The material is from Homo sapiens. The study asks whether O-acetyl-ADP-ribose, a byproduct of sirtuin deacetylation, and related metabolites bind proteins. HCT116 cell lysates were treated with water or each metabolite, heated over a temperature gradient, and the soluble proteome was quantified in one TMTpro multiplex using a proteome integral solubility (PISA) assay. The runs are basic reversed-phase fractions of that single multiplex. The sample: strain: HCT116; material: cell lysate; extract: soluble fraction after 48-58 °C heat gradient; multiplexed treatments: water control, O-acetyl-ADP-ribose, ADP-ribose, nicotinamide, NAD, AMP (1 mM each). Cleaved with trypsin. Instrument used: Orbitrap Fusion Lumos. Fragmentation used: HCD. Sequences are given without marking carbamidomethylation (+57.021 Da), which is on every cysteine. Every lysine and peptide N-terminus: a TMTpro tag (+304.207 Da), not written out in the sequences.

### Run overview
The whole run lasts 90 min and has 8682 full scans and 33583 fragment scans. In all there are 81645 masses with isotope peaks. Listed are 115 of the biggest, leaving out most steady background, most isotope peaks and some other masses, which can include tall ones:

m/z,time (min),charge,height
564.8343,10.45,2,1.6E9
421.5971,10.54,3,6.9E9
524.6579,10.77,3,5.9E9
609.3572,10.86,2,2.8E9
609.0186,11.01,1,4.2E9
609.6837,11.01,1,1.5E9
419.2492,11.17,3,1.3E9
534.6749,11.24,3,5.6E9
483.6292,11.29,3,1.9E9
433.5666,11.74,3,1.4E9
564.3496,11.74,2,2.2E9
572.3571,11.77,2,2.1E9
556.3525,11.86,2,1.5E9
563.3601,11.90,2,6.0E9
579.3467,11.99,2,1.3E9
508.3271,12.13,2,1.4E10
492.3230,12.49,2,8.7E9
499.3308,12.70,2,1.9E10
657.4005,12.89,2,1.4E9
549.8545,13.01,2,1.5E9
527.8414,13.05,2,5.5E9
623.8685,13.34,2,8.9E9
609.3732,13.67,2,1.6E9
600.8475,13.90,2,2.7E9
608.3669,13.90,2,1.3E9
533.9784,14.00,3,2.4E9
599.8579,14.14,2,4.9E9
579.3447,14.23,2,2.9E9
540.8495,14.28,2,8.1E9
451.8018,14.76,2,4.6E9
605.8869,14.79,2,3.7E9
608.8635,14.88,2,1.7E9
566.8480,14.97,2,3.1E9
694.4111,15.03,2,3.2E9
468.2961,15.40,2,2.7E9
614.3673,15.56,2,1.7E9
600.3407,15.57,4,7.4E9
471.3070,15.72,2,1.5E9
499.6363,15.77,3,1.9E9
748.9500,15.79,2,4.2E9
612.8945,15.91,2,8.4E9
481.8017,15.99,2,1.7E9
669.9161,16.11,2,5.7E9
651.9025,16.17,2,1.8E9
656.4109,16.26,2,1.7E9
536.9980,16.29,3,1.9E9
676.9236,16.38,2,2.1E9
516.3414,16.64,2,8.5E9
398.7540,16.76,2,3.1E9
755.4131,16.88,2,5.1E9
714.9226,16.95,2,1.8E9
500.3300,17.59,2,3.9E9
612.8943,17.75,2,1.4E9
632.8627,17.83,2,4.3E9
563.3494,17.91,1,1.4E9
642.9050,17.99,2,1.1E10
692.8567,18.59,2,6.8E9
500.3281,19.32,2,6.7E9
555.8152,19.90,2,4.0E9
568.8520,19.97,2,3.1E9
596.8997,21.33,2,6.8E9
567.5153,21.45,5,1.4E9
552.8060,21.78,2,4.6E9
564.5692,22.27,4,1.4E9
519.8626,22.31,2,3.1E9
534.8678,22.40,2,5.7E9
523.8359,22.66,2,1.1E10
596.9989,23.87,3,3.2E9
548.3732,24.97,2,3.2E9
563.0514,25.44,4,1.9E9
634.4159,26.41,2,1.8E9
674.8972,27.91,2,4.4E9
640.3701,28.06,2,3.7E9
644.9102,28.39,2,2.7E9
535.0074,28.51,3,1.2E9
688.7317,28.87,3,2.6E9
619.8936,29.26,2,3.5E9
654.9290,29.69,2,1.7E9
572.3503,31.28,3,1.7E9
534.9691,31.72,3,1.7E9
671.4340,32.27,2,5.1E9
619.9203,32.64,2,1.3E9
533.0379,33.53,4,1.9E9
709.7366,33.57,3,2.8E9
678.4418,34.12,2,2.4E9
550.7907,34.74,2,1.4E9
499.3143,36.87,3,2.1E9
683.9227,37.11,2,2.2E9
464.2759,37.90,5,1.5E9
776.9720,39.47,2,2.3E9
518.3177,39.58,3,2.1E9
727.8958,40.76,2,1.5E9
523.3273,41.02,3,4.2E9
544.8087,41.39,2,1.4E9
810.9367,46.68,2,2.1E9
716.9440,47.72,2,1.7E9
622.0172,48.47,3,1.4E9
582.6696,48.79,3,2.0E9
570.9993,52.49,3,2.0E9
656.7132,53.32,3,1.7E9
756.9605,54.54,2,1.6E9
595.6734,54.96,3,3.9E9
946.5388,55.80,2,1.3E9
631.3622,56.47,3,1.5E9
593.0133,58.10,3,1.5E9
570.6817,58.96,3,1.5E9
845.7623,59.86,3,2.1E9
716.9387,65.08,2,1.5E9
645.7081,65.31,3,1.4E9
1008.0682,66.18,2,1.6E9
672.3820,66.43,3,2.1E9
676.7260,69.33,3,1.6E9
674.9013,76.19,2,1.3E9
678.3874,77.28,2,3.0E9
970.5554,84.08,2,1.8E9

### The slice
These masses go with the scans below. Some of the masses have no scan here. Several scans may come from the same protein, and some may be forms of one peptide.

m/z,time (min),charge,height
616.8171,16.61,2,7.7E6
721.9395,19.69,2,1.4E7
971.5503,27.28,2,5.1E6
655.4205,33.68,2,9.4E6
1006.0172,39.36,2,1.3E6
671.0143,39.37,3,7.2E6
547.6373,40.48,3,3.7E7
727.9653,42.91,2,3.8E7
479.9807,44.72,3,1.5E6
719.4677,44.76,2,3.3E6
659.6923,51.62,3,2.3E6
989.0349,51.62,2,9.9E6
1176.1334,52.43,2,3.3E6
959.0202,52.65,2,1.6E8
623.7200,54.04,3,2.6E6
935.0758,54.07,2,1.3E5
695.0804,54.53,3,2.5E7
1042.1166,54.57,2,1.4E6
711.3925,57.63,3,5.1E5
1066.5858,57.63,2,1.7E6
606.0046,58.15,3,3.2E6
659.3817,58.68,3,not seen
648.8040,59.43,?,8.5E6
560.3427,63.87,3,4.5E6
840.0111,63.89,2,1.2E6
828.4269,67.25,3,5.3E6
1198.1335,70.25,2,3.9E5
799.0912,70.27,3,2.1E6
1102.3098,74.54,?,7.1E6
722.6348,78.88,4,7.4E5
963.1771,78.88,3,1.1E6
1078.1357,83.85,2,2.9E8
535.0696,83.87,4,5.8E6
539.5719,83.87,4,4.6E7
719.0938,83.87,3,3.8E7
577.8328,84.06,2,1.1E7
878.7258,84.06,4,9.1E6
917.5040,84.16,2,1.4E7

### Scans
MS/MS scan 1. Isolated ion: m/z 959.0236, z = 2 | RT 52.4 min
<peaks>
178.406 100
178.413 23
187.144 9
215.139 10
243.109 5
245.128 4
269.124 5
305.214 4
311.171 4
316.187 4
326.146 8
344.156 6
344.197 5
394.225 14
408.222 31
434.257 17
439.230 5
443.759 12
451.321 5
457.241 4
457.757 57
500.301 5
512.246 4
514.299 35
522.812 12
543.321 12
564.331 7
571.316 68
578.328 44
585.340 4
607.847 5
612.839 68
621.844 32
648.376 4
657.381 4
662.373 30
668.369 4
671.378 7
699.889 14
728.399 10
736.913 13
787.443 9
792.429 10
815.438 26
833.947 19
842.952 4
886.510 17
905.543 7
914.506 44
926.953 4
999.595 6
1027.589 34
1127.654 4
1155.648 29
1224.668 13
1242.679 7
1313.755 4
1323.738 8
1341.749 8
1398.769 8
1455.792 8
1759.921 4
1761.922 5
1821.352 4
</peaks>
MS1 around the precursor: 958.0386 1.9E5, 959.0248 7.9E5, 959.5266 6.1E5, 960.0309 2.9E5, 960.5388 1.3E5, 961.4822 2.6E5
Candidates, best first: {"EHPFVLQSVGGQTLT": 0.99}
Source protein: General transcription factor IIF subunit 2 (GTF2F2, P13984)
Annotated peaks:
215.139	y2-18
243.109	int GGQ
245.128	int PF
305.214	cleaved tag
316.187	y3-18
344.156	int GGQT
344.197	int PFV
434.257	b1
543.321	a2
571.316	b2
578.328	b7(2+)
585.340	int PFVLQ
612.839	b8-18(2+)
621.844	b8(2+)
662.373	b9-18(2+)
668.369	b3
671.378	b9(2+)
699.889	b10(2+)
728.399	b11(2+)
787.443	a4
792.429	b12(2+)
815.438	b4
833.947	b13-18(2+)
842.952	b13(2+)
886.510	a5
914.506	b5
999.595	a6
1027.589	b6
1127.654	a7
1155.648	b7
1224.668	b8-18
1242.679	b8
1313.755	a9
1323.738	b9-18
1341.749	b9
1398.769	b10
1455.792	b11

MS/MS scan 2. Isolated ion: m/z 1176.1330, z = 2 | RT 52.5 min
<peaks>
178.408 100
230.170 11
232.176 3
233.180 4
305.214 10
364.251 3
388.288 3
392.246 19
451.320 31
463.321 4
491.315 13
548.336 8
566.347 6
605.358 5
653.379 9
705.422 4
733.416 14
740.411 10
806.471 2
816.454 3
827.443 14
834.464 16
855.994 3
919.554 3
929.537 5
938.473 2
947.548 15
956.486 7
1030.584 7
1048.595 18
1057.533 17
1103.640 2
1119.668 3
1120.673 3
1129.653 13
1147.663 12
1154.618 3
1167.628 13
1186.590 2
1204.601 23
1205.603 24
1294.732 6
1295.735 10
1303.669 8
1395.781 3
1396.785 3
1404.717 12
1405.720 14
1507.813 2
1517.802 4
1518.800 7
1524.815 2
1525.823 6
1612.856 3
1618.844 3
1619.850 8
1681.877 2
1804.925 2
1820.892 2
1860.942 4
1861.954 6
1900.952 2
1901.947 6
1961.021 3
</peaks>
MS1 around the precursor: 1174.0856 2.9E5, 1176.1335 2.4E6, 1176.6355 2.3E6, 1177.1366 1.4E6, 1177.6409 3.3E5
Candidates, best first: {"SVGGQTLTVFTESSSDK": 0.99}
Source protein: General transcription factor IIF subunit 2 (GTF2F2, P13984)
Annotated peaks:
305.214	cleaved tag
364.251	a1
392.246	b1
451.320	y1
463.321	a2
491.315	b2
548.336	b3
566.347	y2
605.358	b4
653.379	y3
705.422	a5
733.416	b5
740.411	y4
806.471	a6
816.454	b6-18
827.443	y5
834.464	b6
919.554	a7
929.537	b7-18
938.473	y6-18
947.548	b7
956.486	y6
1030.584	b8-18
1048.595	b8
1057.533	y7
1119.668	a9
1120.673	a9 iso1
1129.653	b9-18
1147.663	b9
1167.628	prec-17(2+)
1186.590	y8-18
1204.601	y8
1205.603	y8 iso1
1294.732	b10
1303.669	y9
1395.781	b11
1396.785	b11 iso1
1404.717	y10
1405.720	y10 iso1
1517.802	y11
1518.800	y11 iso1
1524.815	b12
1618.844	y12
1860.942	y15
1861.954	y15 iso1
1900.952	b16

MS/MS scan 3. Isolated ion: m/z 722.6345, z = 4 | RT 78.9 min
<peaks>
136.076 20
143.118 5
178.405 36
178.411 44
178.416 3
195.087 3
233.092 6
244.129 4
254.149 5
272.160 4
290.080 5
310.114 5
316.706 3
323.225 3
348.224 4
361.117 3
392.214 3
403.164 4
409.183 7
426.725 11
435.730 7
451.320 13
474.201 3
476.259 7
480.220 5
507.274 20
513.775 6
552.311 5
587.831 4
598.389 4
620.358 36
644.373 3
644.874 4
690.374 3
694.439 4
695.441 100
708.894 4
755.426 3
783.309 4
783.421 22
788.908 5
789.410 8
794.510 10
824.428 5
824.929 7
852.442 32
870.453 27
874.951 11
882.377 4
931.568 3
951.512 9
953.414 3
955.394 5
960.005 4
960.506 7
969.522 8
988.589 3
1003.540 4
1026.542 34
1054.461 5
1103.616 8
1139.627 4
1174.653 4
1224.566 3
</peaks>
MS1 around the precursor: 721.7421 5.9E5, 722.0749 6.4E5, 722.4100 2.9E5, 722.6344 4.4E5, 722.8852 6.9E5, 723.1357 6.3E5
Candidates, best first: {"SDIYSVGITACELAN(deam)GHVPFK": 0.99}
Source protein: STE20-related kinase adapter protein alpha (STRADA, Q7RTN6)
Annotated peaks:
136.076	imm. Y
195.087	int GH
244.129	int SVG
254.149	int GIT-18
272.160	int GIT
290.080	int CE
310.114	int N(deam)GH
348.224	y3(2+)
361.117	int ACE
403.164	int CEL
409.183	int N(deam)GHV
451.320	y1
474.201	int ACEL
507.274	b2
552.311	y7(2+)
587.831	y8(2+)
598.389	y2
620.358	b3
644.373	y9(2+)
644.874	y9(2+) iso1
695.441	y3
708.894	y10(2+)
755.426	a4
783.421	b4
788.908	y11(2+)
789.410	y11(2+) iso1
794.510	y4
824.428	y12(2+)
824.929	y12(2+) iso1
852.442	b5-18
870.453	b5
874.951	y13(2+)
931.568	y5
951.512	b6-18
960.005	y15(2+)
960.506	y15(2+) iso1
969.522	b6
988.589	y6
1026.542	b7
1103.616	y7
1139.627	b8
1174.653	y8

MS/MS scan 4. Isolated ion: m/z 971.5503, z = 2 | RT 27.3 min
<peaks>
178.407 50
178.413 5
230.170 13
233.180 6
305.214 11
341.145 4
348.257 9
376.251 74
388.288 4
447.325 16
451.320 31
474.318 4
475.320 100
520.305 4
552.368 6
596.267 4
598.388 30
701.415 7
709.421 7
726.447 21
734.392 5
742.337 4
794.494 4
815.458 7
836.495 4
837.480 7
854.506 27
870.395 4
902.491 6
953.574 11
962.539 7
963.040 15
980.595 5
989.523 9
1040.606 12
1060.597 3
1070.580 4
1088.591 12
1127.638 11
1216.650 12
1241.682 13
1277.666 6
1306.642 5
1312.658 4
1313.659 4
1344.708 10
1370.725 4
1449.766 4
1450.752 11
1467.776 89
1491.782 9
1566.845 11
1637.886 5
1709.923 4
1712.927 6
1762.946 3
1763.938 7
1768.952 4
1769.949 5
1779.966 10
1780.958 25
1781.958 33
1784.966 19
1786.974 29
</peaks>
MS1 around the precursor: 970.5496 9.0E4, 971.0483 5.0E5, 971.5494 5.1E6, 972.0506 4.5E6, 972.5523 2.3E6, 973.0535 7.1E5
Candidates, best first: {"AVPENSSVQQFK": 0.99}
Source protein: Ubiquilin-1 (UBQLN1, Q9UMX0) (or a close relative)
Annotated peaks:
305.214	cleaved tag
341.145	int PEN
348.257	a1
376.251	b1
447.325	a2
451.320	y1
475.320	b2
598.388	y2
701.415	b4
709.421	y3-17
726.447	y3
734.392	y10(2+)
815.458	b5
836.495	y4-18
837.480	y4-17
854.506	y4
902.491	b6
953.574	y5
962.539	prec-18(2+)
963.040	prec-17(2+)
989.523	b7
1040.606	y6
1060.597	a8
1070.580	b8-18
1088.591	b8
1127.638	y7
1216.650	b9
1241.682	y8
1344.708	b10
1370.725	y9
1449.766	y10-18
1450.752	y10-17
1467.776	y10
1491.782	b11
1566.845	y11

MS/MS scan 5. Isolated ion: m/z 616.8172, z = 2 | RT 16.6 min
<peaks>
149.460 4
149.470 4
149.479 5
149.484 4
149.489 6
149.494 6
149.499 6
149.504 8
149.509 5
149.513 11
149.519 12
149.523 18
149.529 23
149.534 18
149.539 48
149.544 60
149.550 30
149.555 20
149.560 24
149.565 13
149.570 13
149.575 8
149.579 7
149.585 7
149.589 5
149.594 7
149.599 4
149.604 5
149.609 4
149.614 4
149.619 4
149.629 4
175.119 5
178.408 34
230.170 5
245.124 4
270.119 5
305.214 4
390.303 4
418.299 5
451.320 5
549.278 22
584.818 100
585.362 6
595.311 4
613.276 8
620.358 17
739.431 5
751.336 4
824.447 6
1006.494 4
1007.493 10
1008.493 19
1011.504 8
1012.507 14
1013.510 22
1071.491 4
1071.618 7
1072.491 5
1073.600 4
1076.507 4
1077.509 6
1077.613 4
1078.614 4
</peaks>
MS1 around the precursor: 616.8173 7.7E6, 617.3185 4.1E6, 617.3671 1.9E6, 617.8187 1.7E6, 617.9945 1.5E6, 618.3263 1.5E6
Candidates, best first: {"ISDFGM(ox)SR": 0.90}
Source protein: Tyrosine-protein kinase Fer (FER, P16591) (or a close relative)
Annotated peaks:
175.119	y1
245.124	y2-17
305.214	cleaved tag
390.303	a1
418.299	b1
549.278	y5-64
584.818	prec-64(2+)
613.276	y5
620.358	b3
751.336	y7-64
824.447	b5

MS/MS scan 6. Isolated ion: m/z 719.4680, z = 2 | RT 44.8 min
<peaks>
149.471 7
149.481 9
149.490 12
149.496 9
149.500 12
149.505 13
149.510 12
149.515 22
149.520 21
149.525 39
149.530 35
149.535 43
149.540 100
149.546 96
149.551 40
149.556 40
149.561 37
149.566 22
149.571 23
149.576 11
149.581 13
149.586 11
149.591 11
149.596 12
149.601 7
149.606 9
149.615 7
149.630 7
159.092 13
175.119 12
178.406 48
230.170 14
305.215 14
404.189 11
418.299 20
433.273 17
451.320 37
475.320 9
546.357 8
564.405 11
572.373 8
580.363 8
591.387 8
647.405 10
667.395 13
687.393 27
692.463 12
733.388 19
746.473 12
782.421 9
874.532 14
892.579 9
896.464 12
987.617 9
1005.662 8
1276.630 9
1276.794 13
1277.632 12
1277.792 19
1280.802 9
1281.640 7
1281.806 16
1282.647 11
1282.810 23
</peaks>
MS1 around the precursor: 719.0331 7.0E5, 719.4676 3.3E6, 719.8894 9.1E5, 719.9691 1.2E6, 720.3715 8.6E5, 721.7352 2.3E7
Candidates, best first: {"QLTVQLK": 0.90}
Source protein: KN motif and ankyrin repeat domain-containing protein 2 (KANK2, Q63ZY3)
Annotated peaks:
305.215	cleaved tag
433.273	b1
451.320	y1
546.357	b2
564.405	y2
647.405	b3
692.463	y3
746.473	b4
874.532	b5
892.579	y5
987.617	b6
1005.662	y6

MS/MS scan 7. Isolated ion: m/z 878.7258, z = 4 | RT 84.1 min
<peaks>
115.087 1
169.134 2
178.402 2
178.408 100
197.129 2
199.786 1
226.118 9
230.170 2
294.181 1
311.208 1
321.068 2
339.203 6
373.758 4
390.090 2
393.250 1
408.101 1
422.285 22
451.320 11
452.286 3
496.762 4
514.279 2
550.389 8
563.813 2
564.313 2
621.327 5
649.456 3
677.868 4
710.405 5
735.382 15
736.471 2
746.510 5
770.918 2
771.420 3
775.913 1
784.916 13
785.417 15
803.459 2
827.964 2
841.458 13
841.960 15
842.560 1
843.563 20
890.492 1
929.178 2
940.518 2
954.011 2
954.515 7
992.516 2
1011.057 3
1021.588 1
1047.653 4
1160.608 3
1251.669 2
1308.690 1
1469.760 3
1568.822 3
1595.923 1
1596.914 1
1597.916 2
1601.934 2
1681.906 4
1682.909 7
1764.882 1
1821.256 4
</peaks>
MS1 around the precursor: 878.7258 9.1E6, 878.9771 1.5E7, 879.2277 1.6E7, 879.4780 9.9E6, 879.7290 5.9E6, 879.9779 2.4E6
Candidates, best first: {"VNGEVSHVDIDVLPQIICCSEPPVVK": 0.99}
Source protein: Band 4.1-like protein 2 (EPB41L2, O43491)
Annotated peaks:
294.181	int PPV
339.203	int LPQ
373.758	y4(2+)
390.090	int CCS-18
393.250	int PPVV
408.101	int CCS
422.285	y5(2+)
451.320	y1
452.286	int LPQI
514.279	b7(2+)
550.389	y2
563.813	b8(2+)
564.313	b8(2+) iso1
621.327	b9(2+)
649.456	y3
677.868	b10(2+)
735.382	b11(2+)
746.510	y4
775.913	b12-18(2+)
784.916	b12(2+)
785.417	b12(2+) iso1
803.459	b5
841.458	b13(2+)
841.960	b13(2+) iso1
843.563	y5
890.492	b6
954.011	b15(2+)
1469.760	b11
1568.822	b12
1681.906	b13
1682.909	b13 iso1

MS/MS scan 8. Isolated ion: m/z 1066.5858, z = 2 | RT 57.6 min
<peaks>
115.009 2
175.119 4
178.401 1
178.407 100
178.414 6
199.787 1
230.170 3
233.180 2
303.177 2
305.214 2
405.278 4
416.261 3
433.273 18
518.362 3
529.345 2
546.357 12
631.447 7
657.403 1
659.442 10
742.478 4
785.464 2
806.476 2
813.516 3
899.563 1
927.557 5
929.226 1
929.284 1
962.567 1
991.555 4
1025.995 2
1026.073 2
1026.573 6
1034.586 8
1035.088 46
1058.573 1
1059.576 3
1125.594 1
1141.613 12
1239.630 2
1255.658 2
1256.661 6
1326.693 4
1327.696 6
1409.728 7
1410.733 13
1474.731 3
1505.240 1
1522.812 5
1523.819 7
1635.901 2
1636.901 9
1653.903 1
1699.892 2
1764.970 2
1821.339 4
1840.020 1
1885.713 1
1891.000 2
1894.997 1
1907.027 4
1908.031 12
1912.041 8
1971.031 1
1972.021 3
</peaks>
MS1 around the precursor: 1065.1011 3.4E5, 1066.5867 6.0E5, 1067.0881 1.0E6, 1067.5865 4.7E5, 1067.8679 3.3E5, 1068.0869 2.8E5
Candidates, best first: {"QLIM(ox)ANPQMQQLIQR": 0.99}
Source protein: Ubiquilin-1 (UBQLN1, Q9UMX0) (or a close relative)
Annotated peaks:
175.119	y1
303.177	y2
305.214	cleaved tag
405.278	a1
416.261	y3
433.273	b1
518.362	a2
529.345	y4
546.357	b2
631.447	a3
657.403	y5
659.442	b3
742.478	b4-64
785.464	y6
806.476	b4
813.516	b5-64
927.557	b6-64
991.555	b6
1034.586	prec-64(2+)
1141.613	y9
1255.658	y10
1326.693	y11
1327.696	y11 iso1
1409.728	y12-64
1522.812	y13-64
1523.819	y13-64 iso1
1635.901	y14-64
1699.892	y14

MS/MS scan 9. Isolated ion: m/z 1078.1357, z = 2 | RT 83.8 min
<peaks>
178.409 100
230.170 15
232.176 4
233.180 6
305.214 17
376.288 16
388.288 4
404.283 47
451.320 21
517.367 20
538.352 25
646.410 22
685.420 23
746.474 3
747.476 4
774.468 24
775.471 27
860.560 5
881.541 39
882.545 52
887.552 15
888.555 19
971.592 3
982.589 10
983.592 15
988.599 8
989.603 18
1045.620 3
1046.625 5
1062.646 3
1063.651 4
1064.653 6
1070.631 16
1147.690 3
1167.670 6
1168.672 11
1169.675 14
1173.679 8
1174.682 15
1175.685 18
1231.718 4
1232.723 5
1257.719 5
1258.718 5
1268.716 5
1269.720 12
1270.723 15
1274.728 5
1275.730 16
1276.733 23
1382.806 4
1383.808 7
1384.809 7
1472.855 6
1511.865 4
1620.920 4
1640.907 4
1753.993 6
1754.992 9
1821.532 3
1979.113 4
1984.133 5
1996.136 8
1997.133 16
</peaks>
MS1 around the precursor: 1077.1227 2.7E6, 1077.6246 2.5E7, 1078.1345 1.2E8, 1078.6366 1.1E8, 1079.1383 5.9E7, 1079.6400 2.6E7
Candidates, best first: {"VLEQLTGQTPVFSK": 0.99}
Source protein: Large ribosomal subunit protein uL5 (RPL11, P62913)
Annotated peaks:
305.214	cleaved tag
376.288	a1
404.283	b1
451.320	y1
517.367	b2
538.352	y2
646.410	b3
685.420	y3
746.474	a4
774.468	b4
881.541	y5
887.552	b5
982.589	y6
988.599	b6
1045.620	b7
1167.670	y8
1173.679	b8
1268.716	y9
1274.728	b9

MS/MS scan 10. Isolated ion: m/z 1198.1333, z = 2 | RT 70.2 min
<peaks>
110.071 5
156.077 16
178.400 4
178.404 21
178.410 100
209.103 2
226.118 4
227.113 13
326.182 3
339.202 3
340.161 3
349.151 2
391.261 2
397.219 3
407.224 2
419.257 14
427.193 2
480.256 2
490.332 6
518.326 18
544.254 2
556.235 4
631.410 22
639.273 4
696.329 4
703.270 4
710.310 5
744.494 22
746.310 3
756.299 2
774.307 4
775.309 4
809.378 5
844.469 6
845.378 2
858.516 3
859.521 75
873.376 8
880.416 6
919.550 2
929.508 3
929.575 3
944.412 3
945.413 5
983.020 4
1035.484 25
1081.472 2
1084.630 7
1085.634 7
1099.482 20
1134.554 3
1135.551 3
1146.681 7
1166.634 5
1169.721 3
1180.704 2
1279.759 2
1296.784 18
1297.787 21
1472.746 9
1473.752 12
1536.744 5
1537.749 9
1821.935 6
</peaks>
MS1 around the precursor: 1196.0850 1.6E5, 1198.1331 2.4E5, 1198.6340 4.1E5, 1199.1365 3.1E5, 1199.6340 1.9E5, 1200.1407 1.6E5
Candidates, best first: {"NVLLDPQLVPGGGASEM(ox)AVAH": 0.99}
Source protein: T-complex protein 1 subunit gamma (CCT3, P49368)
Annotated peaks:
110.071	imm. H
156.077	y1
209.103	y2-18
226.118	int PQ
227.113	y2
326.182	y3
339.202	int PQL
340.161	int PGGGA
391.261	a1
397.219	y4
419.257	b1
427.193	int PGGGAS
480.256	y5-64
490.332	a2
518.326	b2
544.254	y5
631.410	b3
696.329	y7-64
744.494	b4
859.521	b5
945.413	y10
1035.484	y12-64
1081.472	y12-18
1084.630	b7
1085.634	b7 iso1
1099.482	y12
1134.554	y13-64
1135.551	y13-64 iso1
1279.759	b9-17
1296.784	b9
1297.787	b9 iso1
1472.746	y16-64
1473.752	y16-64 iso1
1536.744	y16
1537.749	y16 iso1

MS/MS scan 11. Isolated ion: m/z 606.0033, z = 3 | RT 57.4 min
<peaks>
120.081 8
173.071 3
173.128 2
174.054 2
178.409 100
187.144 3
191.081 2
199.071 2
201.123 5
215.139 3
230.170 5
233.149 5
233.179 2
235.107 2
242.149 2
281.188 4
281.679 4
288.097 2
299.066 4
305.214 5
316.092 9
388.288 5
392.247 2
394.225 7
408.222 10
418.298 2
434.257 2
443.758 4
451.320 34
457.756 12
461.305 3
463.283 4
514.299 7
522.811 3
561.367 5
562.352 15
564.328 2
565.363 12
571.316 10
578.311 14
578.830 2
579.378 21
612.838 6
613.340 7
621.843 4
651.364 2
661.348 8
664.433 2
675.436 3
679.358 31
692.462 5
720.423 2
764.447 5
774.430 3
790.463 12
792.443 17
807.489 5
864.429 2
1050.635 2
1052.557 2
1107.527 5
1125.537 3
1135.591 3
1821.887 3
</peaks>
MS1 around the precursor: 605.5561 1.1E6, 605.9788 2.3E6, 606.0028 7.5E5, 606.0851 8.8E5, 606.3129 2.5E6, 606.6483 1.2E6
Against scan 1, this peptide measures about 101.04 Da lighter. Shared peaks include that scan's b1, b2 and b8(2+).
Candidates, best first: {"EHPFVLQSVGGQTL": 0.99}
Source protein: General transcription factor IIF subunit 2 (GTF2F2, P13984)
Annotated peaks:
120.081	imm. F
215.139	y2-18
233.149	y2
305.214	cleaved tag
408.222	b4(2+)
434.257	b1
457.756	b5(2+)
514.299	b6(2+)
571.316	b2
612.838	b8-18(2+)
613.340	b8-18(2+) iso1
621.843	b8(2+)
661.348	y7

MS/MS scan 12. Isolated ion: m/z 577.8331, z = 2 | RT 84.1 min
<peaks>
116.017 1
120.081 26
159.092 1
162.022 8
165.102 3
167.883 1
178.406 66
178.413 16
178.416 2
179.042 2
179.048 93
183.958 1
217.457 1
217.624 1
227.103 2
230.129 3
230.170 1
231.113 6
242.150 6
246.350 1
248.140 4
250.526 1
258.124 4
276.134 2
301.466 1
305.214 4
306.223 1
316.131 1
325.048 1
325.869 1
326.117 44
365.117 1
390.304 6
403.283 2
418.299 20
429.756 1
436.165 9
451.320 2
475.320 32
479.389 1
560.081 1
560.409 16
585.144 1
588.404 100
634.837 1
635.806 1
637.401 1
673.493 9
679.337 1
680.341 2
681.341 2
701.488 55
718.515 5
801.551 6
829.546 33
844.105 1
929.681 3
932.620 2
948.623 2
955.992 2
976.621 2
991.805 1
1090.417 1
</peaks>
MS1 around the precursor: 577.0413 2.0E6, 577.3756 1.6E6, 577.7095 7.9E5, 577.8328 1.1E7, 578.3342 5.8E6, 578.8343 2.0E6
Candidates, best first: {"IGLIQFC": 0.98}
Source protein: T-complex protein 1 subunit delta (CCT4, P50991)
Annotated peaks:
120.081	imm. F
179.048	y1
242.150	int IQ
248.140	int QF-28
276.134	int QF
305.214	cleaved tag
326.117	y2
390.304	a1
418.299	b1
436.165	y3-18
475.320	b2
560.409	a3
588.404	b3
673.493	a4
680.341	y5
701.488	b4
801.551	a5
829.546	b5
948.623	a6
976.621	b6

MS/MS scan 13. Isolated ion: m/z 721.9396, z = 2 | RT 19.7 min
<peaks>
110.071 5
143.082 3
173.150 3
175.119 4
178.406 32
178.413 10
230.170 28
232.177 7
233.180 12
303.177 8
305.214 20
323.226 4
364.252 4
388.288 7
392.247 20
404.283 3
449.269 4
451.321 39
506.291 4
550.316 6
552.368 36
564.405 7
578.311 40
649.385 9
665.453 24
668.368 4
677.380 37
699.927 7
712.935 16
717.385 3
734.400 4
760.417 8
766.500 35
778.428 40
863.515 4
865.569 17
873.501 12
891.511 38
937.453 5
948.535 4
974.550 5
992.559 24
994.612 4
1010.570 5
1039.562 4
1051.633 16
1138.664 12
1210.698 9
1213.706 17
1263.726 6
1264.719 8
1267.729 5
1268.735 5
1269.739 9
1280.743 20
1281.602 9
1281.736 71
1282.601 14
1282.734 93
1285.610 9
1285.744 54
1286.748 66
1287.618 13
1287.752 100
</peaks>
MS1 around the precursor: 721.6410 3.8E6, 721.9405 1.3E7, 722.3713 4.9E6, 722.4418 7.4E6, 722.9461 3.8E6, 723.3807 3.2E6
Candidates, best first: {"SGEVTLTK": 0.99}
Source protein: Histone-lysine N-methyltransferase EHMT2 (EHMT2, Q96KQ7)
Annotated peaks:
305.214	cleaved tag
364.252	a1
392.247	b1
449.269	b2
451.321	y1
550.316	a3
552.368	y2
578.311	b3
649.385	a4
665.453	y3
677.380	b4
712.935	prec-18(2+)
760.417	b5-18
766.500	y4
778.428	b5
863.515	a6
865.569	y5
873.501	b6-18
891.511	b6
974.550	b7-18
992.559	b7
994.612	y6
1051.633	y7

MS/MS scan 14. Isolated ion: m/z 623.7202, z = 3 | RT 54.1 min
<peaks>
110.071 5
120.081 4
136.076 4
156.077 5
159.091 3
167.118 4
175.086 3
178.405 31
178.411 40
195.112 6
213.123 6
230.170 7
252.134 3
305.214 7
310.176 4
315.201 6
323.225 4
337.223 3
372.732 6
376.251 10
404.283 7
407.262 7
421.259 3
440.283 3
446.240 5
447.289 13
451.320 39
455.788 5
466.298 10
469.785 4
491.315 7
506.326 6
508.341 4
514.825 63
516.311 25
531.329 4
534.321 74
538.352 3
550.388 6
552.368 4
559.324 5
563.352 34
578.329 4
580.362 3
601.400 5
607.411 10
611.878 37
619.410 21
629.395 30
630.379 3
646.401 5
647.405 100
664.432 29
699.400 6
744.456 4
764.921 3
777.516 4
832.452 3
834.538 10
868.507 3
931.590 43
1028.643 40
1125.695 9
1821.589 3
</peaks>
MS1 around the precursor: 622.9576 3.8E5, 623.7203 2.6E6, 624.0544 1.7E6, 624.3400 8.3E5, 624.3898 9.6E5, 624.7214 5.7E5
Candidates, best first: {"AASIPPPPGLGGVK": 0.99}
Source protein: RING finger protein 214 (RNF214, Q8ND24)
Annotated peaks:
167.118	int PP-28
195.112	int PP
252.134	int PPG
305.214	cleaved tag
376.251	b1
446.240	int PPPPG
447.289	b2
451.320	y1
466.298	y7(2+)
506.326	a3
514.825	y8(2+)
516.311	b3-18
534.321	b3
550.388	y2
559.324	int PPPPGL
563.352	y9(2+)
607.411	y3
611.878	y10(2+)
619.410	a4
629.395	b4-18
647.405	b4
664.432	y4
744.456	b5
777.516	y5
834.538	y6
931.590	y7
1028.643	y8
1125.695	y9

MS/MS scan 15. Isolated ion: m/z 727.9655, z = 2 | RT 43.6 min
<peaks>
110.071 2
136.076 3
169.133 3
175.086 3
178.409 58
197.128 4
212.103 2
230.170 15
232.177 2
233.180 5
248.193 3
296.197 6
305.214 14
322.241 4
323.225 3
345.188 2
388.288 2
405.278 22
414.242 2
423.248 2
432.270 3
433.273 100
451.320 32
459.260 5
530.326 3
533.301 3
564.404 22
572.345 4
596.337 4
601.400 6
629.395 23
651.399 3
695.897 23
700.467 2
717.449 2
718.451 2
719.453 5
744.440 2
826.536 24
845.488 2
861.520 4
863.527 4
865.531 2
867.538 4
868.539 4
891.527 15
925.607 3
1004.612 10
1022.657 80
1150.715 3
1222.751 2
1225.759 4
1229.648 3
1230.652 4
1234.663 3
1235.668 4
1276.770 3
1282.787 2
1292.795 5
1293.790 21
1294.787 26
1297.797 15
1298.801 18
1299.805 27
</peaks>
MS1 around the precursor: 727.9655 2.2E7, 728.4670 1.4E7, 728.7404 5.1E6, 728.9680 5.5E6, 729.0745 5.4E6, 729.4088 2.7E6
Candidates, best first: {"QPVVYLK": 0.80}
Source protein: General transcription factor IIF subunit 2 (GTF2F2, P13984), if the peptide is right
Annotated peaks:
136.076	imm. Y
169.133	int PV-28
197.128	int PV
296.197	int PVV
305.214	cleaved tag
405.278	a1
433.273	b1
451.320	y1
459.260	int PVVY
530.326	b2
564.404	y2
572.345	int PVVYL
601.400	a3
629.395	b3
719.453	prec-17(2+)
826.536	y4
863.527	a5
891.527	b5
925.607	y5
1004.612	b6
1022.657	y6

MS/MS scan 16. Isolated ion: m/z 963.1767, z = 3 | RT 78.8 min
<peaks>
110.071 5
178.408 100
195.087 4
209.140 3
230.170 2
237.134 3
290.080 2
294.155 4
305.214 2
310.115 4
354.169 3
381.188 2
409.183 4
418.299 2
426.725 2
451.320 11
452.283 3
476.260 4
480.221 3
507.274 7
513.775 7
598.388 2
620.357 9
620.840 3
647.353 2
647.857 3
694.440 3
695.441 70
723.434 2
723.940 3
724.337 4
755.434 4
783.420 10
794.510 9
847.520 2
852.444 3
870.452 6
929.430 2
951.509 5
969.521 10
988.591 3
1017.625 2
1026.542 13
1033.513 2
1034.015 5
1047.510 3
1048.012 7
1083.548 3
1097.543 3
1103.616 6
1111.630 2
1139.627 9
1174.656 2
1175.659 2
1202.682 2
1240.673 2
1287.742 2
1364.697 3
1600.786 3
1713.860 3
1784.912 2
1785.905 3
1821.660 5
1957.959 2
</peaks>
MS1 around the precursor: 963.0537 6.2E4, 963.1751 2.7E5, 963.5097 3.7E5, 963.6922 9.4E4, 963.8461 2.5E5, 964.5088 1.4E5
The same neutral mass as scan 3, in a different charge state and at about the same time. Shared peaks include scan 3's b8, y1, y2, y3, y4, y6, y7 and y8.
Candidates, best first: {"SDIYSVGITACELAN(deam)GHVPFK": 0.99}
Source protein: STE20-related kinase adapter protein alpha (STRADA, Q7RTN6)
Annotated peaks:
110.071	imm. H
195.087	int GH
209.140	int HV-28
237.134	int HV
290.080	int CE
294.155	int GHV
305.214	cleaved tag
310.115	int N(deam)GH
409.183	int N(deam)GHV
451.320	y1
507.274	b2
598.388	y2
620.357	b3
695.441	y3
783.420	b4
794.510	y4
852.444	b5-18
870.452	b5
951.509	b6-18
969.521	b6
988.591	y6
1026.542	b7
1047.510	b17(2+)
1048.012	b17(2+) iso1
1103.616	y7
1111.630	a8
1139.627	b8
1174.656	y8
1175.659	y8 iso1
1240.673	b9
1287.742	y9
1600.786	b12
1713.860	b13
1784.912	b14
1785.905	b14 iso1

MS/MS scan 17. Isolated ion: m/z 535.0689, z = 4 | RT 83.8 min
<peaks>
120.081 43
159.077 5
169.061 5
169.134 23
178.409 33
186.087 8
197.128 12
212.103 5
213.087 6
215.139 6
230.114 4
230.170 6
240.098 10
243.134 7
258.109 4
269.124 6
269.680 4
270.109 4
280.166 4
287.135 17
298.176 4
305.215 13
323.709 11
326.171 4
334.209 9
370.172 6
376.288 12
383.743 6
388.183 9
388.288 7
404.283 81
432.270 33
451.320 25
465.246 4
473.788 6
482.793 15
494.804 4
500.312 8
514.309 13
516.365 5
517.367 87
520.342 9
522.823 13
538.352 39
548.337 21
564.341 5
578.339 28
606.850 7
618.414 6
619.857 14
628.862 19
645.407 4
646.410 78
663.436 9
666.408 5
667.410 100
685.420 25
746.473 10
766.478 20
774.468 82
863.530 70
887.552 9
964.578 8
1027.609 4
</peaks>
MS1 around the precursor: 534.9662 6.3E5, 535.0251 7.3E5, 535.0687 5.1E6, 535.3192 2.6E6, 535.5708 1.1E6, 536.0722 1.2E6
Candidates, best first: no reliable match

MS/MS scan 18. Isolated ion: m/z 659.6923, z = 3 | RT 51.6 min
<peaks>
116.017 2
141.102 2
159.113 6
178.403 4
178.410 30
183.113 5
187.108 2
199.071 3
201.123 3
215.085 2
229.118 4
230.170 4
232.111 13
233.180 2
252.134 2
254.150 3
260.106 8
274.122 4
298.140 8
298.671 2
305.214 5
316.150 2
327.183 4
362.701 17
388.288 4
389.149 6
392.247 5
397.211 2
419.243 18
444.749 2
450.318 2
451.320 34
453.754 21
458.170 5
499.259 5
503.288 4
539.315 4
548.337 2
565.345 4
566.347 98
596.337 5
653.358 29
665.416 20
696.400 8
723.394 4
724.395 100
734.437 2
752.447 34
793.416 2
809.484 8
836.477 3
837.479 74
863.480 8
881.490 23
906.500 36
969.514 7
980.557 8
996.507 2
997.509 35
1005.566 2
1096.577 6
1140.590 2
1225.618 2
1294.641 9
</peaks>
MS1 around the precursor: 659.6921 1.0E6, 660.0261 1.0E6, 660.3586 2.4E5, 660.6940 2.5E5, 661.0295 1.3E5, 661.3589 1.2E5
Candidates, best first: {"SFGGALCVESVDK": 0.99}
Source protein: Bcl-2-like protein 1 (BCL2L1, Q07817)
Annotated peaks:
159.113	int SV-28
187.108	int SV
201.123	int VE-28
229.118	int VE
232.111	int CV-28
260.106	int CV
274.122	int LC
298.140	int VES-18
305.214	cleaved tag
316.150	int VES
389.149	int CVE
392.247	b1
451.320	y1
539.315	b2
548.337	y2-18
566.347	y2
596.337	b3
653.358	b4
665.416	y3
696.400	a5
724.395	b5
734.437	y4-18
752.447	y4
793.416	y12(2+)
809.484	a6
837.479	b6
863.480	y5-18
881.490	y5
969.514	a7
980.557	y6
997.509	b7
1096.577	b8
1140.590	y7
1225.618	b9
1294.641	b10-18

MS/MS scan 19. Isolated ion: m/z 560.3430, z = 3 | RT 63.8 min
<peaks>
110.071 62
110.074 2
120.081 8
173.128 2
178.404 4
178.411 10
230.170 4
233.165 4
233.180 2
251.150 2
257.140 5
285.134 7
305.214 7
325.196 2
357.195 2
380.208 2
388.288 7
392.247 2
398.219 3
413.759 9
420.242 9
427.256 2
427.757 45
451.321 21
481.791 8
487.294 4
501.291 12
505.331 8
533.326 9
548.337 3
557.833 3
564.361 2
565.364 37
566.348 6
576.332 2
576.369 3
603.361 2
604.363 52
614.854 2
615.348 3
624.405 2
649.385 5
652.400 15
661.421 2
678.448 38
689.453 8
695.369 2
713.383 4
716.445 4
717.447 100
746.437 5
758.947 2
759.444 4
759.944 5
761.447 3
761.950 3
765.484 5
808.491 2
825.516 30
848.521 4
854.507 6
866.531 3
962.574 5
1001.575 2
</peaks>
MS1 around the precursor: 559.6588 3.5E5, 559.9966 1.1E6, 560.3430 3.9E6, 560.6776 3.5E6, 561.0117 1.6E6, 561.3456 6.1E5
Candidates, best first: {"DLALHFLNK": 0.99}
Source protein: T-complex protein 1 subunit delta (CCT4, P50991)
Annotated peaks:
110.071	imm. H
120.081	imm. F
251.150	int LH
257.140	int HF-28
285.134	int HF
305.214	cleaved tag
392.247	a1
398.219	int LHF
420.242	b1
427.757	b5(2+)
451.321	y1
481.791	y5(2+)
501.291	b6(2+)
505.331	a2
533.326	b2
548.337	y2-17
557.833	b7(2+)
565.364	y2
576.369	a3
604.363	b3
614.854	b8(2+)
661.421	y3-17
678.448	y3
689.453	a4
717.447	b4
808.491	y4-17
825.516	y4
854.507	b5
962.574	y5
1001.575	b6

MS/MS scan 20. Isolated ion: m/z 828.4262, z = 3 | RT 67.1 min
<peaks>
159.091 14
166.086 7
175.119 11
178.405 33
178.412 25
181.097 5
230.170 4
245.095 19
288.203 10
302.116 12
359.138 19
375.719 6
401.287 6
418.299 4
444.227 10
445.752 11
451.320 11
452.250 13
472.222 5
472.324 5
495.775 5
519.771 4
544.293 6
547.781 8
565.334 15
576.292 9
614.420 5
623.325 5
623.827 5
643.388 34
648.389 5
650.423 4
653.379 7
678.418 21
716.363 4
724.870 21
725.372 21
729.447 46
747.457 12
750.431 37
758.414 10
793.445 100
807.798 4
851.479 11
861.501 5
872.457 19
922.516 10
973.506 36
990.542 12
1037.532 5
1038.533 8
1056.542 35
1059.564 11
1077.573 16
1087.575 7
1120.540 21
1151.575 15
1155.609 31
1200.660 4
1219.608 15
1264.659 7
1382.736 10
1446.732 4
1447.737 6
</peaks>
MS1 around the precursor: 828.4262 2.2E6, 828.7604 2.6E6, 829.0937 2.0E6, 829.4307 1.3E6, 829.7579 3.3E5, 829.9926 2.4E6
Candidates, best first: {"M(diox)LLDPMGGIVM(ox)TNDGNAILR": 0.70, "MLLDPM(diox)GGIVM(ox)TNDGNAILR": 0.20}
Localization is not certain.
Source protein: T-complex protein 1 subunit gamma (CCT3, P49368)
Annotated peaks under the best match:
175.119	y1
288.203	y2
401.287	y3
472.324	y4
643.388	y6
758.414	y7
872.457	y8
973.506	y9
1037.532	b6
1056.542	y10-64
1120.540	y10
1151.575	b8
1155.609	y11-64
1219.608	y11
1264.659	b9
1382.736	y14-64
1446.732	y14
1447.737	y14 iso1

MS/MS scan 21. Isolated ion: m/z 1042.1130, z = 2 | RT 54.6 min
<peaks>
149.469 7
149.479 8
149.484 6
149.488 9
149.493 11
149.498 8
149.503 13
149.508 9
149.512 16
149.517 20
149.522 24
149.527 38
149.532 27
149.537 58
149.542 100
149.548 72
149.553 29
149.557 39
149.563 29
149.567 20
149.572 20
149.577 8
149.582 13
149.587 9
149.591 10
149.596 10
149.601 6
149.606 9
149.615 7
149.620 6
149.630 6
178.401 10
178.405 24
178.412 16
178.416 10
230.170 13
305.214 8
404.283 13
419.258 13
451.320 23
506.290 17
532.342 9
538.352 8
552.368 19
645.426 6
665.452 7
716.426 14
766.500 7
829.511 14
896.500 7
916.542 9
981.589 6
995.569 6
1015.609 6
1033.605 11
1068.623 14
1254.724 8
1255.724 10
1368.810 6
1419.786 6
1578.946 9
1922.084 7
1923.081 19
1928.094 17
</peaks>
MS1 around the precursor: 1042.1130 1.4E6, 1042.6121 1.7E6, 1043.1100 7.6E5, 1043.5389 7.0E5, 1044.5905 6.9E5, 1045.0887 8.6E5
Candidates, best first: {"NSPLLSVSSQTITK": 0.99}
Source protein: RING finger protein 214 (RNF214, Q8ND24)
Annotated peaks:
305.214	cleaved tag
419.258	b1
451.320	y1
506.290	b2
552.368	y2
665.452	y3
716.426	b4
766.500	y4
829.511	b5
916.542	b6
981.589	y6
1015.609	b7
1033.605	prec-17(2+)
1068.623	y7
1254.724	y9
1255.724	y9 iso1

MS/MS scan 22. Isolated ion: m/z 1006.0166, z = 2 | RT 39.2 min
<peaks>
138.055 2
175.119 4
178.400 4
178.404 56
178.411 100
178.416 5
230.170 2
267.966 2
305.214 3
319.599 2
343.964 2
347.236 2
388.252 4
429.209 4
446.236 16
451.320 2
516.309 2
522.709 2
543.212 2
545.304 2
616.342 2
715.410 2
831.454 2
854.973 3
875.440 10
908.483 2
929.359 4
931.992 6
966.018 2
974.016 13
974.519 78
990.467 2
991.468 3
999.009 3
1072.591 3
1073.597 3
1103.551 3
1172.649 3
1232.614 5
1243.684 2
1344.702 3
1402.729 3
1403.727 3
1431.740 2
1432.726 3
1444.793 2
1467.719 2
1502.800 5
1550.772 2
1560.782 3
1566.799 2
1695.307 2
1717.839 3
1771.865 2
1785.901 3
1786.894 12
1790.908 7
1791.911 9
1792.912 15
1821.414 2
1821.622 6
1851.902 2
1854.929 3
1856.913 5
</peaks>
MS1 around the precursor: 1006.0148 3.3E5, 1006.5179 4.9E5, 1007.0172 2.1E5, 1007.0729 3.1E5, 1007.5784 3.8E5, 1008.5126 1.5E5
Candidates, best first: {"M(ox)QSLQLDCVAVPSSR": 0.90}
Source protein: Receptor-interacting serine/threonine-protein kinase 1 (RIPK1, Q13546)
Annotated peaks:
175.119	y1
305.214	cleaved tag
429.209	y4-17
446.236	y4
516.309	b2-64
545.304	y5
616.342	y6
715.410	y7
875.440	y8
908.483	b5
974.016	prec-64(2+)
990.467	y9
991.468	y9 iso1
1072.591	b7-64
1073.597	b7-64 iso1
1103.551	y10
1344.702	y12
1402.729	b10-64
1403.727	b10-64 iso1

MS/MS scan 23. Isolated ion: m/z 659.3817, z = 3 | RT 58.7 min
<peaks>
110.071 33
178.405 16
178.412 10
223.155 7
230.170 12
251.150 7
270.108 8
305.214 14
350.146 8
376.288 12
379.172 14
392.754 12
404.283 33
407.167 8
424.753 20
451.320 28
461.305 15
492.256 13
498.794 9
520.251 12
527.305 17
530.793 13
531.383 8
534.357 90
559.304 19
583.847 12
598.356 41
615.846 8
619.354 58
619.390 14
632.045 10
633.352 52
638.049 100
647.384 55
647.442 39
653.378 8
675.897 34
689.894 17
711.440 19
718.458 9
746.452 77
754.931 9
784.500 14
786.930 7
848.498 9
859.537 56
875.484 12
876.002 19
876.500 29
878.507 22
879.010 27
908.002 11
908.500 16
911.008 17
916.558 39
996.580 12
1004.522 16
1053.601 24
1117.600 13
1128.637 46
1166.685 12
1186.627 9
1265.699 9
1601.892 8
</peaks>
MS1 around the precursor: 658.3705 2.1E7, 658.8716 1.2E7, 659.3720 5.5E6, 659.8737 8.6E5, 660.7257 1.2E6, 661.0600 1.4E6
Candidates, best first: {"VGWVLGPDHIM(ox)K": 0.99}
Source protein: Kynurenine--oxoglutarate transaminase 1 (KYAT1, Q16773)
Annotated peaks:
110.071	imm. H
223.155	int HI-28
251.150	int HI
270.108	int GPD
305.214	cleaved tag
350.146	int PDH
376.288	a1
392.754	y4-64(2+)
404.283	b1
407.167	int GPDH
424.753	y4(2+)
451.320	y1
461.305	b2
498.794	y6-64(2+)
527.305	y7-64(2+)
530.793	y6(2+)
534.357	y2-64
559.304	y7(2+)
583.847	y8-64(2+)
598.356	y2
615.846	y8(2+)
619.390	a3
633.352	b9(2+)
638.049	prec-64(3+)
647.384	b3
647.442	y3-64
653.378	prec-18(3+)
689.894	b10(2+)
711.440	y3
718.458	a4
746.452	b4
754.931	y11-64(2+)
784.500	y4-64
786.930	y11(2+)
848.498	y4
859.537	b5
916.558	b6
996.580	y6-64
1053.601	y7-64
1117.600	y7
1128.637	b8
1166.685	y8-64
1265.699	b9

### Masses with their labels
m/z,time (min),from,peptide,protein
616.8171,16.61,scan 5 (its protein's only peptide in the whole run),ISDFGM(ox)SR,FER (or a close relative) (rests on one peptide)
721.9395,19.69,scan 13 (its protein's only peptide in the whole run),SGEVTLTK,EHMT2 (rests on one peptide)
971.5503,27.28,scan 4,AVPENSSVQQFK,UBQLN1 (or a close relative)
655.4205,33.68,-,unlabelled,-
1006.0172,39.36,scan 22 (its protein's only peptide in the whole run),M(ox)QSLQLDCVAVPSSR,RIPK1 (rests on one peptide)
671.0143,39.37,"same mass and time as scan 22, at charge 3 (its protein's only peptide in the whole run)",M(ox)QSLQLDCVAVPSSR,RIPK1 (rests on one peptide)
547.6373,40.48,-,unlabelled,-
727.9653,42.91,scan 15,QPVVYLK (uncertain),"GTF2F2, if the peptide is right"
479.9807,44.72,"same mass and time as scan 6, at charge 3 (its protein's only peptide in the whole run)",QLTVQLK,KANK2 (rests on one peptide)
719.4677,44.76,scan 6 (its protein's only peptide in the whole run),QLTVQLK,KANK2 (rests on one peptide)
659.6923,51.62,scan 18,SFGGALCVESVDK,BCL2L1
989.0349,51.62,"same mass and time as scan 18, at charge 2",SFGGALCVESVDK,BCL2L1
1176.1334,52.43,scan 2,SVGGQTLTVFTESSSDK,GTF2F2
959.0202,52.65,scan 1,EHPFVLQSVGGQTLT,GTF2F2
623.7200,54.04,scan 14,AASIPPPPGLGGVK,RNF214
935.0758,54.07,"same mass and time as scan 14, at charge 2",AASIPPPPGLGGVK,RNF214
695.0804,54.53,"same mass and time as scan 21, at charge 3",NSPLLSVSSQTITK,RNF214
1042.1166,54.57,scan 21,NSPLLSVSSQTITK,RNF214
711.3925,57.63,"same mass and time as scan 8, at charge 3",QLIM(ox)ANPQMQQLIQR,UBQLN1 (or a close relative)
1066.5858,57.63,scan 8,QLIM(ox)ANPQMQQLIQR,UBQLN1 (or a close relative)
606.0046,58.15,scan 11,EHPFVLQSVGGQTL,GTF2F2
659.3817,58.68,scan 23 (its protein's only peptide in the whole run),VGWVLGPDHIM(ox)K,KYAT1 (rests on one peptide)
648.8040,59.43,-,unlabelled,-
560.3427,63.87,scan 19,DLALHFLNK,CCT4
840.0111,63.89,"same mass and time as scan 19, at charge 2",DLALHFLNK,CCT4
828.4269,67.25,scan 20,M(diox)LLDPMGGIVM(ox)TNDGNAILR (site uncertain),CCT3
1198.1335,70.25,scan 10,NVLLDPQLVPGGGASEM(ox)AVAH,CCT3
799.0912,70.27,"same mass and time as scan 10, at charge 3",NVLLDPQLVPGGGASEM(ox)AVAH,CCT3
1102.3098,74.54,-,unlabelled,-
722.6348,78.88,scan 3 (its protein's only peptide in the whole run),SDIYSVGITACELAN(deam)GHVPFK,STRADA (rests on one peptide)
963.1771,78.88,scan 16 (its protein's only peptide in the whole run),SDIYSVGITACELAN(deam)GHVPFK,STRADA (rests on one peptide)
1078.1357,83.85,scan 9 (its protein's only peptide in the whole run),VLEQLTGQTPVFSK,RPL11 (rests on one peptide)
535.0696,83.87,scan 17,unlabelled,-
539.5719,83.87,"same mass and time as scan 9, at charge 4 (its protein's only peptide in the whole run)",VLEQLTGQTPVFSK,RPL11 (rests on one peptide)
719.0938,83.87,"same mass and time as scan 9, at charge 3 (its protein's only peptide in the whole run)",VLEQLTGQTPVFSK,RPL11 (rests on one peptide)
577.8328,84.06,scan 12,IGLIQFC,CCT4
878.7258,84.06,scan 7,VNGEVSHVDIDVLPQIICCSEPPVVK,EPB41L2
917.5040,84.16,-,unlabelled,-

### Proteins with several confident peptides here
- Scans 1, 2 and 11: 3 peptides of General transcription factor IIF subunit 2 (GTF2F2, P13984). These scans cover residues 80-103 of its 249 residues. Scan 15 may belong here too.
- Scans 4 and 8: 2 peptides of Ubiquilin-1 (UBQLN1, Q9UMX0). These scans cover residues 51-62 and 207-221 of its 589 residues. Each could also come from a close relative.
- Scans 10 and 20: 2 peptides of T-complex protein 1 subunit gamma (CCT3, P49368). These scans cover residues 49-68 and 400-420 of its 545 residues.
- Scans 12 and 19: 2 peptides of T-complex protein 1 subunit delta (CCT4, P50991). These scans cover residues 246-252 and 311-319 of its 539 residues.
- Scans 14 and 21: 2 peptides of RING finger protein 214 (RNF214, Q8ND24). These scans cover residues 46-59 and 528-541 of its 703 residues.